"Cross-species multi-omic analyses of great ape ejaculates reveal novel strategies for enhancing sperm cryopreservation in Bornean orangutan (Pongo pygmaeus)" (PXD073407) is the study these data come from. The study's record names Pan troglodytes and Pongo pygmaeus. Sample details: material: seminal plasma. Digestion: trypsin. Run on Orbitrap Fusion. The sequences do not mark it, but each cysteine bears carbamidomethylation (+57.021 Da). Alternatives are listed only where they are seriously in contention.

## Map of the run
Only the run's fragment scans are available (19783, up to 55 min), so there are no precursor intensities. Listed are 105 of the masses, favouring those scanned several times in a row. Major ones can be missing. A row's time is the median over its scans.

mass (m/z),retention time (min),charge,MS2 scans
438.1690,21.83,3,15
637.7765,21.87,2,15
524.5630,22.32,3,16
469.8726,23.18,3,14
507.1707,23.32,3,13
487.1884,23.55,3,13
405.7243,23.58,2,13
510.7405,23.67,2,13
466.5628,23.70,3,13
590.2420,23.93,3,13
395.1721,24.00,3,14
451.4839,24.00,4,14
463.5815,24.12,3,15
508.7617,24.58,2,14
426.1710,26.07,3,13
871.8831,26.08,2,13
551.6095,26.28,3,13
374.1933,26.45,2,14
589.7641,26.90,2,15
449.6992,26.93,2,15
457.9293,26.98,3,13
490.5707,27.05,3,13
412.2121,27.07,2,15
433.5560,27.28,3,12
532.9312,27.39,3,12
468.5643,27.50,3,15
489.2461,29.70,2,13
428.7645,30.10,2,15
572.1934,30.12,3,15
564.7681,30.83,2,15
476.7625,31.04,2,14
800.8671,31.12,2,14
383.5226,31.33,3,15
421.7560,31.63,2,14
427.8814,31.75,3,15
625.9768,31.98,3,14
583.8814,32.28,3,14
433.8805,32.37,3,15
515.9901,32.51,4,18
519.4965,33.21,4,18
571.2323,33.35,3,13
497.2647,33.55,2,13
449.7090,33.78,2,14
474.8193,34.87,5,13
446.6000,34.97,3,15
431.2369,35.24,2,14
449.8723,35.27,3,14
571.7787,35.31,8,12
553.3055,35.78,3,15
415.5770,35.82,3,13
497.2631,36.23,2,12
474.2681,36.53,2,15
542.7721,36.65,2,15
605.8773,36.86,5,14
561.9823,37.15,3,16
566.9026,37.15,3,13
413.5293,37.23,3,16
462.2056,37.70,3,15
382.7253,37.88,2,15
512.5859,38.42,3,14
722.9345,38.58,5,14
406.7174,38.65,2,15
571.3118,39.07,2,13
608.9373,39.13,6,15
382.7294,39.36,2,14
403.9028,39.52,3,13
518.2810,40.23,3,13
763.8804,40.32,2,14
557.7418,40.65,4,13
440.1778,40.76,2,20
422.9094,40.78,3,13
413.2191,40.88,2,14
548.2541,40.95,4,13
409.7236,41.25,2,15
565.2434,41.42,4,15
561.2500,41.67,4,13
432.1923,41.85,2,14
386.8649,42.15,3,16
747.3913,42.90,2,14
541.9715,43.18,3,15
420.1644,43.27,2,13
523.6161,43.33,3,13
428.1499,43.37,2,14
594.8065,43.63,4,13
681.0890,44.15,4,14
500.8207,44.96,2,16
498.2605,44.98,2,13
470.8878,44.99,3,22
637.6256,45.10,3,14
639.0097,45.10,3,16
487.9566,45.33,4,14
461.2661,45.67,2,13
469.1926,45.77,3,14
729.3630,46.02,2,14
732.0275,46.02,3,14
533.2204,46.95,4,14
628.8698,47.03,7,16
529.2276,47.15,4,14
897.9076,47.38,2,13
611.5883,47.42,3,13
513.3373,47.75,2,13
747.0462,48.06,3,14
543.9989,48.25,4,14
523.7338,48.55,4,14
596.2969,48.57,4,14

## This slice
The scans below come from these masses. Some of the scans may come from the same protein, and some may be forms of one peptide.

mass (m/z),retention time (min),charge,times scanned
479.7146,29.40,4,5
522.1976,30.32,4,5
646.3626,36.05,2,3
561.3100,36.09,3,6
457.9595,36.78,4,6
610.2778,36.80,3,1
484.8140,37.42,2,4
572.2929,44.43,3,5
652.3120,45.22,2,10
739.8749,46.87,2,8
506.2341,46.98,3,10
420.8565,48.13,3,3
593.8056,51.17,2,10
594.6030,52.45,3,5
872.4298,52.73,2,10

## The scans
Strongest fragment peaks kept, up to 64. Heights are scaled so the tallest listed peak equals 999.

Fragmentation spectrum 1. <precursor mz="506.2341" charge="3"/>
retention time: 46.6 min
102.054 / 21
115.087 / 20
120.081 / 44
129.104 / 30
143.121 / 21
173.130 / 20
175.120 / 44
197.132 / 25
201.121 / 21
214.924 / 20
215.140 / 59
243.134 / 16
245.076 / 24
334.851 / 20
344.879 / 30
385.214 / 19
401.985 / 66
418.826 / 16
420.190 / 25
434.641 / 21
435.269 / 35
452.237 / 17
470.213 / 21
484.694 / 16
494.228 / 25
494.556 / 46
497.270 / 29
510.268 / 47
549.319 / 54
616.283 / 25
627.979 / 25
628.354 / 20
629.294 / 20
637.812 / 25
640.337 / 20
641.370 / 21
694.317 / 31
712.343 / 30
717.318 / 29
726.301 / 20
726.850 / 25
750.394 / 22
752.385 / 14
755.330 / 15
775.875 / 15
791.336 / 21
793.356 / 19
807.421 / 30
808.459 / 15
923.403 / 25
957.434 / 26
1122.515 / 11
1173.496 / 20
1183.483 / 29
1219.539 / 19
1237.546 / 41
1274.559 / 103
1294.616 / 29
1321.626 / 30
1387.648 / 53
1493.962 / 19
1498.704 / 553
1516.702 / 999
Annotation: y1 at 175.120; y3 at 435.269; y4 at 549.319; y7 at 957.434; y10 at 1274.559; y11 at 1387.648; y11++ at 694.317; b2 at 243.134; y7-H2O++ at 470.213; a1 at 102.054; a2 at 215.140; immonium F at 120.081
Likeliest peptide: ELTSELQENFIR with a calcium ion in place of two protons (+37.947 Da) (unlocalised) (45%) / anything else (55%)
Protein: Lipocalin 2 (LCN2, A0A2I3S0N6), if the peptide is right

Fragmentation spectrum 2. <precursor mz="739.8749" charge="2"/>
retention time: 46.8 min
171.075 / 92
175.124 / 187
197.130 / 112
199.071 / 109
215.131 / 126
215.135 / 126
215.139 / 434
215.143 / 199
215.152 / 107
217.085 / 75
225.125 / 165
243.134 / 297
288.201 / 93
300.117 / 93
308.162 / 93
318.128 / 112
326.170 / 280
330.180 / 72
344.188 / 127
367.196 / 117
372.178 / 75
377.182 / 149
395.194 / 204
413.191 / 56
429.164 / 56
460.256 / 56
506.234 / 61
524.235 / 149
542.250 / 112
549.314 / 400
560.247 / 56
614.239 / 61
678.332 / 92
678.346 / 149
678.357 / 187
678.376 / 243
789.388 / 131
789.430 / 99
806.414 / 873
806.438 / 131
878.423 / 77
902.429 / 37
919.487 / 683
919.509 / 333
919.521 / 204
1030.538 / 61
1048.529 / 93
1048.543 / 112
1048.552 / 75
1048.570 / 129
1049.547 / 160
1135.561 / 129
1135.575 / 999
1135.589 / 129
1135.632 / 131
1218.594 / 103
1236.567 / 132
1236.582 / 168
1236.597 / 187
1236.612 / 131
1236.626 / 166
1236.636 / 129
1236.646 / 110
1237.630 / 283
Annotation: y2 at 288.201; y4 at 549.314; y5 at 678.357; y6 at 806.414; y7 at 919.509; y7++ at 460.256; y8 at 1048.543; y9 at 1135.575; y10 at 1236.626; b2 at 243.134; b3 at 344.188; b5 at 560.247; y6-NH3 at 789.388; y6-NH3++ at 395.194; y8-H2O at 1030.538; y10-H2O at 1218.594; b2-H2O at 225.125; b3-H2O at 326.170; b5-H2O at 542.250; a2 at 215.139; internal TSE-H2O at 300.117; internal TSE at 318.128
Likeliest peptide: ELTSELQENFIR (99%)
Protein: Lipocalin 2 (LCN2, A0A2I3S0N6)

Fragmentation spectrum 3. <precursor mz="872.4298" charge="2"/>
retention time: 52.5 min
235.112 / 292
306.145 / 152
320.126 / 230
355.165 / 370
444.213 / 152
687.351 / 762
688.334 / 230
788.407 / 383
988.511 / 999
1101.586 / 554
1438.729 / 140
Annotation: y5 at 687.351; y6 at 788.407; y8 at 988.511; y9 at 1101.586; y12 at 1438.729; b2 at 235.112; b3 at 306.145; internal PEQ at 355.165
Likeliest peptide: YAASSYLSLTPEQWK (90%)
Protein: Immunoglobulin lambda constant 3 (Kern-Oz+ marker) (IGLC3, A0A2I3RQA9)

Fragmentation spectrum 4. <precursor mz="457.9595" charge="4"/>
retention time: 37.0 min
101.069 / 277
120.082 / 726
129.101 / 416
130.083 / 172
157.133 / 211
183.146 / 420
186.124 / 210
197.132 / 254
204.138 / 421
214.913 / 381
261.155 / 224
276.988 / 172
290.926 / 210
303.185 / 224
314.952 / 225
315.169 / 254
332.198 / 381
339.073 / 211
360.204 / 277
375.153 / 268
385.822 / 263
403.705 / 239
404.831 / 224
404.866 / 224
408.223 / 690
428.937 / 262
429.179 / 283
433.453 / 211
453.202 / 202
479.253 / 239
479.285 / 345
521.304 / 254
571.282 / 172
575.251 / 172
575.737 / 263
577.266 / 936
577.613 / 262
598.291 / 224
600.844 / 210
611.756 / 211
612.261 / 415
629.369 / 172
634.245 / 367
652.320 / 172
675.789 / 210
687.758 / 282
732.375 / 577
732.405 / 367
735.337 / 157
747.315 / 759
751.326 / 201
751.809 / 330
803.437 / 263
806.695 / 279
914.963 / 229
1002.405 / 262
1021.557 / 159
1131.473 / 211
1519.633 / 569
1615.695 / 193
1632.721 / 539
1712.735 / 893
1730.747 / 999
Annotation: y2 at 204.138; y3 at 332.198; y4 at 479.253; y8 at 1002.405; y9++ at 575.251; y12 at 1519.633; y13 at 1632.721; b2 at 197.132; y2-H2O at 186.124; y3-NH3 at 315.169; y9-H2O at 1131.473; y12-H2O++ at 751.326; y12-NH3++ at 751.809; y13-NH3 at 1615.695; y14-NH3 at 1712.735; immonium F at 120.082
Likeliest peptide: VPLQQNFQDNQFQGK + a calcium ion in place of two protons (+37.947 Da) (site open) (40%) / anything else (60%)
Protein: Lipocalin 2 (LCN2, A0A2I3S0N6), if the peptide is right

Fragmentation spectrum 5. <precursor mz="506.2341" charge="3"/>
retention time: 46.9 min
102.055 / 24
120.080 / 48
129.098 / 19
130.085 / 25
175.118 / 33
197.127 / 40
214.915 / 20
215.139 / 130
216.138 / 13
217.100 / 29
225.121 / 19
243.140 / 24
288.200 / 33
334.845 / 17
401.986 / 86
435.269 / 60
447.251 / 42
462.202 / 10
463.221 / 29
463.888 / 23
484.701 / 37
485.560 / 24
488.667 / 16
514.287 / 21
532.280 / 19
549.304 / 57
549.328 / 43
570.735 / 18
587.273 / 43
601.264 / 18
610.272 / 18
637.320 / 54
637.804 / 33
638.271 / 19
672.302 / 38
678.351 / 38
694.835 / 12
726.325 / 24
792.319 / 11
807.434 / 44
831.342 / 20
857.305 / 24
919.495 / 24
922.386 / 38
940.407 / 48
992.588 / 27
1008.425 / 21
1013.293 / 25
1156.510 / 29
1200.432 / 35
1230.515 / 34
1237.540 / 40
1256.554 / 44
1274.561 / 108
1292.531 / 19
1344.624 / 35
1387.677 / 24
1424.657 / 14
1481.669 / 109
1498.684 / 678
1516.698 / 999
Compared with scan 2, the neutral mass is about 37.95 Da heavier. Shared peaks include that scan's y2, y4, y5 and y7. Moved by the same mass: that scan's y10 to 1274.561.
Annotation: y1 at 175.118; y2 at 288.200; y3 at 435.269; y4 at 549.304; y5 at 678.351; y7 at 919.495; y10 at 1274.561; y11+++ at 463.221; y4-NH3 at 532.280; y10-H2O at 1256.554; b2-H2O at 225.121; a1 at 102.055; a2 at 215.139; immonium F at 120.080
Likeliest peptide: ELTSELQENFIR plus a calcium ion in place of two protons (+37.947 Da), site not determined (75%) / anything else (25%)
Protein: Lipocalin 2 (LCN2, A0A2I3S0N6), if the peptide is right

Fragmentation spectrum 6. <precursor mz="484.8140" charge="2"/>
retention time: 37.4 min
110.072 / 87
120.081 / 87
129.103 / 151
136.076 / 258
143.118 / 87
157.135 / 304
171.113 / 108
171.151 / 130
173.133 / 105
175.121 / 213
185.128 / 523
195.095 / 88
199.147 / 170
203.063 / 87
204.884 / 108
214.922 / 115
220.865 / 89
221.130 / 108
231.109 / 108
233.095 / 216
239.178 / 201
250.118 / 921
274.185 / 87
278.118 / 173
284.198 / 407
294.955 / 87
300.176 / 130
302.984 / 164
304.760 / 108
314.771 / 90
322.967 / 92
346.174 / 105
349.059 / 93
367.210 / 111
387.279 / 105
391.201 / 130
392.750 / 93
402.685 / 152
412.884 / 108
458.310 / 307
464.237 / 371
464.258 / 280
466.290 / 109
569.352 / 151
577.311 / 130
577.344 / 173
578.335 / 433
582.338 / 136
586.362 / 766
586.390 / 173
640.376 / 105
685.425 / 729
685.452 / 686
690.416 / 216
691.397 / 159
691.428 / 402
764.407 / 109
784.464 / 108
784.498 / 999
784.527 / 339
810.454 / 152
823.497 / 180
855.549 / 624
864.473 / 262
Annotation: y1 at 175.121; y2 at 274.185; y3 at 387.279; y4 at 458.310; y5 at 586.362; y6 at 685.425; y7 at 784.498; y7++ at 392.750; y8 at 855.549; b2 at 185.128; b3 at 284.198; a2 at 157.135
Likeliest peptide: IAVVQAIVR (99%)
Protein: Glutathione hydrolase (CK820_G0051770, A0A2J8IZN0)

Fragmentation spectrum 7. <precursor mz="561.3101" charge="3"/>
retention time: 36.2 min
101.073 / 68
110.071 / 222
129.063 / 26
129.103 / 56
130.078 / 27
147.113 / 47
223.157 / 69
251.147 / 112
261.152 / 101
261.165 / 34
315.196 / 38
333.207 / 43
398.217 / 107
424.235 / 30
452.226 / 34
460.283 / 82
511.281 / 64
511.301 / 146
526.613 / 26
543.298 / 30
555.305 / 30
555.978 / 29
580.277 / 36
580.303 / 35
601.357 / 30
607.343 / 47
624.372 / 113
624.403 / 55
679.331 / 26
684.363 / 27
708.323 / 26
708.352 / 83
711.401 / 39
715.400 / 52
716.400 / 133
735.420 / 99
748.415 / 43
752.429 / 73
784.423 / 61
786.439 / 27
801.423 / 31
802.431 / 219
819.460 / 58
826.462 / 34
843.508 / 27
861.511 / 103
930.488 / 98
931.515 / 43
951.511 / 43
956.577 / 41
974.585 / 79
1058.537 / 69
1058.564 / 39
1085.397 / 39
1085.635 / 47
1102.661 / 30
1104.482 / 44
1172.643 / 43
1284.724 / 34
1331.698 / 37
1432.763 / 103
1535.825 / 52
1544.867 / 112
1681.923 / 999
Annotation: no ion series assigned
Likeliest peptide: unassigned

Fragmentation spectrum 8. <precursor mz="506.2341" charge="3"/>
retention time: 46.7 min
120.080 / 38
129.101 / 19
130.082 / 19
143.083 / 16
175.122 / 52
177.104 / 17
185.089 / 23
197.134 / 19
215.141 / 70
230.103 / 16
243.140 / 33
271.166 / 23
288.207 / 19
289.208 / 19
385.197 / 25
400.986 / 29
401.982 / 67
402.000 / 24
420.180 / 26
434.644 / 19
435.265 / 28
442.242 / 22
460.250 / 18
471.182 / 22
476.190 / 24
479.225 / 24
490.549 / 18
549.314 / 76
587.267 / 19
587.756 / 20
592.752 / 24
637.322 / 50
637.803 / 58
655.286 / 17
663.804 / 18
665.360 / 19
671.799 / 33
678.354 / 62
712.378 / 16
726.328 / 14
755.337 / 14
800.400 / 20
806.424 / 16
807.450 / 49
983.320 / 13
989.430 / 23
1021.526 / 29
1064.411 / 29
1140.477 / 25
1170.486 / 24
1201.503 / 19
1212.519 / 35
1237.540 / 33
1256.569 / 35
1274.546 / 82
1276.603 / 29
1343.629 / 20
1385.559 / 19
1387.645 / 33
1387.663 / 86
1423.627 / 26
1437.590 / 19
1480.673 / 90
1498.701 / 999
Compared with scan 2, this peptide measures about 37.95 Da heavier. Shared peaks include scan 2's y2, y4, y5, y6 and y7++. Shifted by that mass: that scan's y10 to 1274.546.
Annotation: y1 at 175.122; y2 at 288.207; y3 at 435.265; y4 at 549.314; y5 at 678.354; y6 at 806.424; y7++ at 460.250; y9++ at 587.267; y10 at 1274.546; y11 at 1387.645; y10-H2O at 1256.569; b9-H2O at 1064.411; a2 at 215.141; immonium F at 120.080
Likeliest peptide: ELTSELQENFIR, carrying a calcium ion in place of two protons (+37.947 Da) at an undetermined site (90%)
Protein: Lipocalin 2 (LCN2, A0A2I3S0N6)

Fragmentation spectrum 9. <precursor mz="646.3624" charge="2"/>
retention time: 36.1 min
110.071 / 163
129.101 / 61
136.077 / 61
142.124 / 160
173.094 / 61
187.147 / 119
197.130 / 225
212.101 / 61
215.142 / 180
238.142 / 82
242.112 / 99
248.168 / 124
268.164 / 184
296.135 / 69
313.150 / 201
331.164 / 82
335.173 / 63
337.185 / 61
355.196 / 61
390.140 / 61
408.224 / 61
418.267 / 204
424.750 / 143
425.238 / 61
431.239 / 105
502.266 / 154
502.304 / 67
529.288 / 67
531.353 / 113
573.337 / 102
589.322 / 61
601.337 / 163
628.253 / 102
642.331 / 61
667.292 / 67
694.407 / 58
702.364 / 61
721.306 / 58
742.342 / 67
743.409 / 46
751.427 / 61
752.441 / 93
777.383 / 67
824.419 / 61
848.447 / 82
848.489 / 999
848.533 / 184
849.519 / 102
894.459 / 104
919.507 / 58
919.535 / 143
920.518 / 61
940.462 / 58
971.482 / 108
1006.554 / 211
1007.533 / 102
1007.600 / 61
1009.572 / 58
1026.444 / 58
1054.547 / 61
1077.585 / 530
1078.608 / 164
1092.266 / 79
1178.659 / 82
Annotation: y4 at 418.267; y5 at 531.353; y6 at 694.407; y7 at 751.427; y8 at 848.489; y8++ at 424.750; y9 at 919.535; y10 at 1006.554; y11 at 1077.585; y12 at 1178.659; b2 at 215.142; y1-H2O at 129.101; b2-H2O at 197.130; b3-H2O at 268.164; b4-H2O at 355.196; a2 at 187.147; internal TA at 173.094; internal SAPG at 313.150; internal TASA at 331.164; internal PGYLA at 502.266; internal PGYLAV at 601.337; immonium Y at 136.077
Likeliest peptide: LTASAPGYLAVTK (99%)
Protein: Carboxypeptidase E (CPE, A5A6K7)

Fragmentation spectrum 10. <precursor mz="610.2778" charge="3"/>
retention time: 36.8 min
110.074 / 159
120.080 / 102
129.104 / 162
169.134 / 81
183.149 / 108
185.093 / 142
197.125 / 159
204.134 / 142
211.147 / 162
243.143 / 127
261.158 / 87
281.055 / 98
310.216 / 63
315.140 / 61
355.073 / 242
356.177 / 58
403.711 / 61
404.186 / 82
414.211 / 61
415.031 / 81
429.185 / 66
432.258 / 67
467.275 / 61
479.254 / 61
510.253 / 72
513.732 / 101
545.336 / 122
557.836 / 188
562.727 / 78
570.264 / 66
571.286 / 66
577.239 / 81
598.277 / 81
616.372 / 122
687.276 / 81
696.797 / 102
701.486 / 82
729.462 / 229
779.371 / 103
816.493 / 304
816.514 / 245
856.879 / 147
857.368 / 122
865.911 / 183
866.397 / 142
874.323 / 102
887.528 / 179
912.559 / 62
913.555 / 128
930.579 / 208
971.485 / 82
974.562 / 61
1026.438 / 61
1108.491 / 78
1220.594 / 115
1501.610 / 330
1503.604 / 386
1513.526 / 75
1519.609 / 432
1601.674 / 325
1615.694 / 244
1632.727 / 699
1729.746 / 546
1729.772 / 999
Annotation: y2 at 204.134; y4 at 479.254; y7 at 874.323; y12 at 1519.609; y13 at 1632.727; y14 at 1729.772; b2 at 197.125; b3 at 310.216; b9 at 1108.491; y1-H2O at 129.104; y11-H2O++ at 687.276; y12-H2O at 1501.610; y13-NH3 at 1615.694; y14-NH3++ at 856.879; a2 at 169.134; immonium F at 120.080
Likeliest peptide: VPLQQNFQDNQFQGK with a calcium ion in place of two protons (+37.947 Da); the site is not settled (90%)
Protein: Lipocalin 2 (LCN2, A0A2I3S0N6)

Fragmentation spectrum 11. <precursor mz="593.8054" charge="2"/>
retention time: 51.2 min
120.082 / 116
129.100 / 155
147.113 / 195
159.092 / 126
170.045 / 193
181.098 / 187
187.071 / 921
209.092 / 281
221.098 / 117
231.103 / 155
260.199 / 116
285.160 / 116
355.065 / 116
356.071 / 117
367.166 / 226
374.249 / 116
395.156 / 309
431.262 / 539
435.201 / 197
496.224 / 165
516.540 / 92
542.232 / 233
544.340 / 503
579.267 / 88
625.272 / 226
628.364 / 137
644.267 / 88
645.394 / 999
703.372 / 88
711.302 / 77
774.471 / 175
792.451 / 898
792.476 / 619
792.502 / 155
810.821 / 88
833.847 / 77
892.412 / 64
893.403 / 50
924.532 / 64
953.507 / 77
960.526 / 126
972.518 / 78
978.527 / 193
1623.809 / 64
Annotation: y1 at 147.113; y2 at 260.199; y4 at 431.262; y5 at 544.340; y6 at 645.394; y9 at 978.527; b2 at 209.092; b4 at 395.156; b5 at 542.232; y6-NH3 at 628.364; y9-H2O at 960.526; a2 at 181.098; internal GE at 187.071; immonium F at 120.082
Likeliest peptide: (-17.03)-QPGEFTLGNIK (99%)
Protein: Lipocalin 2 (LCN2, A0A2I3S0N6)

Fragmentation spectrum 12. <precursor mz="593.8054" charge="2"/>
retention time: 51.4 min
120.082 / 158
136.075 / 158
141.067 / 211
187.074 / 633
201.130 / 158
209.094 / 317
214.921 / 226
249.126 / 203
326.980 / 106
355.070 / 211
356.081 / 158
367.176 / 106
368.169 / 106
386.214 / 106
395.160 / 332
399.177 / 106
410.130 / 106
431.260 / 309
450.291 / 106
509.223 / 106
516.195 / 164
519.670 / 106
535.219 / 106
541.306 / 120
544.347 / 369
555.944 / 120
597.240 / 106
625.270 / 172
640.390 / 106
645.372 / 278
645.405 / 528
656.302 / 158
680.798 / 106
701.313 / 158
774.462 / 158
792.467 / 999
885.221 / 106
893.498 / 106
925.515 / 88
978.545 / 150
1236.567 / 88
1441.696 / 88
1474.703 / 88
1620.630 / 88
Same precursor as scan 11 and at about the same time. Recurring here: scan 11's b2, b4, y4, y5, y6 and y9.
Annotation: y4 at 431.260; y5 at 544.347; y6 at 645.405; y7 at 792.467; y9 at 978.545; b2 at 209.094; b4 at 395.160; y7-H2O at 774.462; b6-H2O at 625.270; immonium F at 120.082
Likeliest peptide: (-17.03)-QPGEFTLGNIK (99%)
Protein: Lipocalin 2 (LCN2, A0A2I3S0N6)

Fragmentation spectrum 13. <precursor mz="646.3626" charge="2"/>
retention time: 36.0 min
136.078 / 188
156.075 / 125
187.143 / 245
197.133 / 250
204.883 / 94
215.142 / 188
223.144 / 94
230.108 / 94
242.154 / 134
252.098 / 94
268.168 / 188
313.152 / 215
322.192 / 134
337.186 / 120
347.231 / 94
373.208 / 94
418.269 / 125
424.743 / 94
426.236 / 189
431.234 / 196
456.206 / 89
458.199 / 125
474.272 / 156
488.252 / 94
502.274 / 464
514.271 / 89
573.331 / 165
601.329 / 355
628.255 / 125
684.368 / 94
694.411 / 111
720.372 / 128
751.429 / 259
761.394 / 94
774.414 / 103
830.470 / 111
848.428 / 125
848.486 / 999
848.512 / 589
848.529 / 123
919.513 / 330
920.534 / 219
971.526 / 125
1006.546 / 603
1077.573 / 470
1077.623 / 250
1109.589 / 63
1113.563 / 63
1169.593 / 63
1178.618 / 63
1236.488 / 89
Same precursor as scan 9 and at about the same time. The peaks in common include that scan's b2, y4, y6, y7, y8, y8++, y10 and y11.
Annotation: y3 at 347.231; y4 at 418.269; y6 at 694.411; y7 at 751.429; y8 at 848.486; y8++ at 424.743; y9 at 919.513; y10 at 1006.546; y11 at 1077.573; y12 at 1178.618; b2 at 215.142; b4 at 373.208; b8 at 761.394; y8-H2O at 830.470; b3-H2O at 268.168; b5-H2O at 426.236; a2 at 187.143; internal SAPG at 313.152; internal PGYLAV at 601.329; immonium Y at 136.078
Likeliest peptide: LTASAPGYLAVTK (99%)
Protein: Carboxypeptidase E (CPE, A5A6K7)

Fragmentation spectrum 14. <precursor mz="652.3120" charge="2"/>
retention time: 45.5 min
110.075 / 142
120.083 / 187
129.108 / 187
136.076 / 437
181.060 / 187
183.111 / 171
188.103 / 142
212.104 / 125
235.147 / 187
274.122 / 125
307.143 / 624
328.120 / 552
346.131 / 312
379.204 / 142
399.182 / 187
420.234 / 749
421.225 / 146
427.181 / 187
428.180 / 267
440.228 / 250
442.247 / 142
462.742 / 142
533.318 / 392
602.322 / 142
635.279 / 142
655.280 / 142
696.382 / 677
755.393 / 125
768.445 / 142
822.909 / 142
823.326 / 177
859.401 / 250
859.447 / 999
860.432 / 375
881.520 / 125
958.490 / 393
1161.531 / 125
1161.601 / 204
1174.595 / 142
Annotation: y2 at 307.143; y3 at 420.234; y4 at 533.318; y5 at 696.382; y6 at 859.447; y9 at 1174.595; b3 at 346.131; b3-H2O at 328.120; b4-H2O at 427.181; immonium Y at 136.076
Likeliest peptide: ESEVYYILCK (99%)
Protein: Beta-defensin 121 (DEFB121, Q30KK6)

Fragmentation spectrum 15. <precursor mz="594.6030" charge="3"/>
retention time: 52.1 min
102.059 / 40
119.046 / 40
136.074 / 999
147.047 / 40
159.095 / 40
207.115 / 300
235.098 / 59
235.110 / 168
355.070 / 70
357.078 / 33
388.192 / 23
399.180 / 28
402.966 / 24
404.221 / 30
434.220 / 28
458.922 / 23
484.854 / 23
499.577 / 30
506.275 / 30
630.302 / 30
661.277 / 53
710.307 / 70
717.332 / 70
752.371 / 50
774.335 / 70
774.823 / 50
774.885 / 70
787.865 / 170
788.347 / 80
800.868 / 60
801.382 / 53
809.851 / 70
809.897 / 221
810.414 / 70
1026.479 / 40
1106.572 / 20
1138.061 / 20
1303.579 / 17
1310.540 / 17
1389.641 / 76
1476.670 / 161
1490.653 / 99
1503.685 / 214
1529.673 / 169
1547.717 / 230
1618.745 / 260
Annotation: no ion series assigned
Likeliest peptide: unassigned

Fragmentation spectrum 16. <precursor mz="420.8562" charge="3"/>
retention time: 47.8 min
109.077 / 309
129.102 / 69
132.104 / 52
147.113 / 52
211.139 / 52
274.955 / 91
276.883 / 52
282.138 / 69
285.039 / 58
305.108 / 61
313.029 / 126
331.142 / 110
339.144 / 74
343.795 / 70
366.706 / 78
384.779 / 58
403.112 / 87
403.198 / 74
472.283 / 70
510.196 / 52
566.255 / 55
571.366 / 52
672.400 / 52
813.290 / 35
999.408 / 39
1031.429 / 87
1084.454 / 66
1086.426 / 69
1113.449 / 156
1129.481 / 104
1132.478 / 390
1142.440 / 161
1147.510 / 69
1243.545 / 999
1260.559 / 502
Annotation: no ion series assigned
Likeliest peptide: unassigned

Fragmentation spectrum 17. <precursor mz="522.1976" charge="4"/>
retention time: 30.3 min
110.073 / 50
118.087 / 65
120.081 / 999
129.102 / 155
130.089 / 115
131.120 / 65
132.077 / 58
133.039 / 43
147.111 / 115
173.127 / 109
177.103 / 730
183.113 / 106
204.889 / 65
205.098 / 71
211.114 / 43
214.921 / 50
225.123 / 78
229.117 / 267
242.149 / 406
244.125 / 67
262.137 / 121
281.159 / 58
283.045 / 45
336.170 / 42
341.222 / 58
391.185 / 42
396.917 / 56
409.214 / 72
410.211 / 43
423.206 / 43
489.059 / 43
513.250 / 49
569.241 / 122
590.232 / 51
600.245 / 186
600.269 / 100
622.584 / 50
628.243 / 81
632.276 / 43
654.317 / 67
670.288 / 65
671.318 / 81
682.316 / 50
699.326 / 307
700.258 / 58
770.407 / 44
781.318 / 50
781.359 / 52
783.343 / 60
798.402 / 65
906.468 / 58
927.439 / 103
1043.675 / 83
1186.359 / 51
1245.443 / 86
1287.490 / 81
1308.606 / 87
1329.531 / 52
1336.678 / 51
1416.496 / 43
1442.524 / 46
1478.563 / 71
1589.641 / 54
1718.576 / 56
Annotation: y1 at 147.111; y2 at 262.137; y3 at 409.214; y4 at 569.241; y5 at 670.288; y12 at 1478.563; b2 at 205.098; b11 at 1287.490; b12 at 1416.496; y1-H2O at 129.102; y2-H2O at 244.125; y6-H2O at 781.318; y10-H2O at 1245.443; y13-H2O at 1589.641; b12-NH3++ at 700.258; a2 at 177.103; immonium F at 120.081
Likeliest peptide: GFNCESKPEAEETCFDK and a potassium ion in place of a proton (+37.956 Da), position not fixed by the fragments (90%)
Protein: Fibronectin (FN1, A0A6D2WFV4)

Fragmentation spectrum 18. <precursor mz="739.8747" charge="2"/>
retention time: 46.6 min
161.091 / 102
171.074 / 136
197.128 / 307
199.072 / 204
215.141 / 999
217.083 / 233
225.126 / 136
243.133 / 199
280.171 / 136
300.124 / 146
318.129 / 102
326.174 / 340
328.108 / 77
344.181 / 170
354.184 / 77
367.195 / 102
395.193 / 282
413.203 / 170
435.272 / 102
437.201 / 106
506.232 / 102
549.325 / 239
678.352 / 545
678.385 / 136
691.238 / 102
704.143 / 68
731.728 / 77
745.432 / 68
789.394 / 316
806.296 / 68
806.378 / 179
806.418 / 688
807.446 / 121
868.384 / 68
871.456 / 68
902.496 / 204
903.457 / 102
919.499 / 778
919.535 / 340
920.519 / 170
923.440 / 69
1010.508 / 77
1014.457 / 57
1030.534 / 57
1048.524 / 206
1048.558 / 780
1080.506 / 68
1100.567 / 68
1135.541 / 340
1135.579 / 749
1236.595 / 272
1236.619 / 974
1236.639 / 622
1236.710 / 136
Same precursor as scan 2 and at about the same time. Recurring here: that scan's b3, y4, y5, y6, y7, y8, y9 and y10.
Annotation: y3 at 435.272; y4 at 549.325; y5 at 678.352; y6 at 806.418; y7 at 919.499; y8 at 1048.558; y9 at 1135.579; y10 at 1236.619; b2 at 243.133; b3 at 344.181; y6-NH3 at 789.394; y6-NH3++ at 395.193; y8-H2O at 1030.534; b2-H2O at 225.126; b3-H2O at 326.174; b4-H2O at 413.203; a2 at 215.141; internal SE-H2O at 199.072; internal SE at 217.083; internal TSE at 318.129
Likeliest peptide: ELTSELQENFIR (99%)
Protein: Lipocalin 2 (LCN2, A0A2I3S0N6)

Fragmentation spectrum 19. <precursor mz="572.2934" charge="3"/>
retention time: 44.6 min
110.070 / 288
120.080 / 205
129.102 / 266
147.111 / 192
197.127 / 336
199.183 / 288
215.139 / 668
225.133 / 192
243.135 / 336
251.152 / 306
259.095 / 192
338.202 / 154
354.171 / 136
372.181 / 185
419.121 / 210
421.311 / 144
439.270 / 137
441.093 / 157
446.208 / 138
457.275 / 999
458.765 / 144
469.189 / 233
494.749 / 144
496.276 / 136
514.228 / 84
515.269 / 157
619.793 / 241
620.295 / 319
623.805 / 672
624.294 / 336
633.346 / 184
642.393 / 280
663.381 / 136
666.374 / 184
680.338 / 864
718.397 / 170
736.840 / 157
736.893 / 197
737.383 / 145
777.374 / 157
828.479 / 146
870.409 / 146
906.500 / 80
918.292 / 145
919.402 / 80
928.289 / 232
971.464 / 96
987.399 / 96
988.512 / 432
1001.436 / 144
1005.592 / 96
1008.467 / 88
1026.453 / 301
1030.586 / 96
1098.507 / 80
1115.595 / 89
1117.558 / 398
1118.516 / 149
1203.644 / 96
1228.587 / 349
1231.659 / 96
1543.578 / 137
Annotation: y1 at 147.111; y4 at 457.275; y6 at 642.393; y7 at 828.479; y8 at 988.512; y8++ at 494.749; y9 at 1117.558; y10++ at 623.805; y11++ at 680.338; y12++ at 736.893; b2 at 243.135; y1-H2O at 129.102; y4-H2O at 439.270; y8-NH3 at 971.464; y10-H2O at 1228.587; b3-H2O at 338.202; a2 at 215.139; internal EE at 259.095; internal EEC at 419.121
Likeliest peptide: ELLLEECWGKPNVK (99%)
Protein: WAP four-disulfide core domain 11 (WFDC11, A0A2I3RFL4)

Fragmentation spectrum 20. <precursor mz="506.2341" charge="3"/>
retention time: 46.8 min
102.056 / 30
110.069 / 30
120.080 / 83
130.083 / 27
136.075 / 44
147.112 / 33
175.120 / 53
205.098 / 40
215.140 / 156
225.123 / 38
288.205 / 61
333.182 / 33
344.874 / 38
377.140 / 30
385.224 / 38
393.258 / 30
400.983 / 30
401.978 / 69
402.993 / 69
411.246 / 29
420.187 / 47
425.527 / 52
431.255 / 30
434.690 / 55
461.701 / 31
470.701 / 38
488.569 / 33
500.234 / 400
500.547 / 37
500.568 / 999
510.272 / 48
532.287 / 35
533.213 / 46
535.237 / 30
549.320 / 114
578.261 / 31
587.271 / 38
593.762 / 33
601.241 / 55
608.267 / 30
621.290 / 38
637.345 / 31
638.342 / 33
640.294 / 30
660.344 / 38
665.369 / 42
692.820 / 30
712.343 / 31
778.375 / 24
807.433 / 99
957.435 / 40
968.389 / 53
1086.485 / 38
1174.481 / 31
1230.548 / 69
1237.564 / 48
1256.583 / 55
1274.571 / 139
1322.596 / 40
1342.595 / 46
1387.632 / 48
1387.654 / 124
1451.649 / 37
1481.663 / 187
The same precursor as scan 8 and at about the same time. A modification may sit on another residue here, which would move the fragments between the two sites. Recurring here: scan 8's y1, y2, y4, y9++, y10 and y11.
Annotation: y1 at 175.120; y2 at 288.205; y4 at 549.320; y7 at 957.435; y8 at 1086.485; y9++ at 587.271; y10 at 1274.571; y10+++ at 425.527; y11 at 1387.654; b8 at 968.389; b11 at 1342.595; y4-NH3 at 532.287; y8-NH3++ at 535.237; y9-H2O++ at 578.261; y10-H2O at 1256.583; b2-H2O at 225.123; a1 at 102.056; a2 at 215.140; prec-H2O+++ at 500.234; prec-NH3+++ at 500.568; immonium F at 120.080
Likeliest peptide: ELTSELQENFIR with a calcium ion in place of two protons (+37.947 Da); the site is not settled (90%)
Protein: Lipocalin 2 (LCN2, A0A2I3S0N6)

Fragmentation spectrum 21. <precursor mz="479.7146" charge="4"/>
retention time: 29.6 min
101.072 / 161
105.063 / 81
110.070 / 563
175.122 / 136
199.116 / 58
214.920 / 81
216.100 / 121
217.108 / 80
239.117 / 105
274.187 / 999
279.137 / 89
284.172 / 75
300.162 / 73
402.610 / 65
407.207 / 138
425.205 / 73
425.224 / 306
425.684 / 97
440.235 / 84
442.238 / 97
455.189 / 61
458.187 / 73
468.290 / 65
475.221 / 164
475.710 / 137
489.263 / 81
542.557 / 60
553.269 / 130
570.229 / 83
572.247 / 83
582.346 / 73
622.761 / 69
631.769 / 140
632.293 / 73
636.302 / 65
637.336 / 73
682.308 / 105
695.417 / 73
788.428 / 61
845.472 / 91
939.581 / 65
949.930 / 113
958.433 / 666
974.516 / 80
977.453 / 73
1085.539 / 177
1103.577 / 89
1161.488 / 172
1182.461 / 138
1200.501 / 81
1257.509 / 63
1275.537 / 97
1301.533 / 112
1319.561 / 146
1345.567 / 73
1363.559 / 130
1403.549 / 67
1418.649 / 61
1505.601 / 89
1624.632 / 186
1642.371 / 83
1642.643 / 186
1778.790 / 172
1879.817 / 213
Annotation: no ion series assigned
Likeliest peptide: unidentified

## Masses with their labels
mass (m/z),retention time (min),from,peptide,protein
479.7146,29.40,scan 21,unknown,-
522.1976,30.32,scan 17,"GFNCESKPEAEETCFDK and a potassium ion in place of a proton (+37.956 Da), position not fixed by the fragments",FN1
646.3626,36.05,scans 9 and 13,LTASAPGYLAVTK,CPE
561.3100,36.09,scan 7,unknown,-
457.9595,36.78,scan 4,VPLQQNFQDNQFQGK with a calcium ion in place of two protons (+37.947 Da) (unlocalised) (only a guess),"LCN2, if the peptide is right"
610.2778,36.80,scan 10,VPLQQNFQDNQFQGK with a calcium ion in place of two protons (+37.947 Da) (unlocalised),LCN2
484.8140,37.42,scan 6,IAVVQAIVR,Glutathione hydrolase (A0A2J8IZN0)
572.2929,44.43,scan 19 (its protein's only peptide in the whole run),ELLLEECWGKPNVK,WFDC11 (rests on one peptide)
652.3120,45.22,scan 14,ESEVYYILCK,DEFB121
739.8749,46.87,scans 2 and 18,ELTSELQENFIR,LCN2
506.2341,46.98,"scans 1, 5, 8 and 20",ELTSELQENFIR + a calcium ion in place of two protons (+37.947 Da) (site open),LCN2
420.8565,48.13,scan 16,unknown,-
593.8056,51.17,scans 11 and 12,(-17.03)-QPGEFTLGNIK,LCN2
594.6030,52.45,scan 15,unknown,-
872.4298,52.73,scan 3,YAASSYLSLTPEQWK,IGLC3

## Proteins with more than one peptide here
- Scans 2, 8, 10, 11, 12, 18 and 20: 3 peptides of Lipocalin 2 (LCN2, A0A2I3S0N6). These scans cover residues 78-92, 150-160 and 205-216 of its 240 residues. Scans 1, 4 and 5 may belong here too.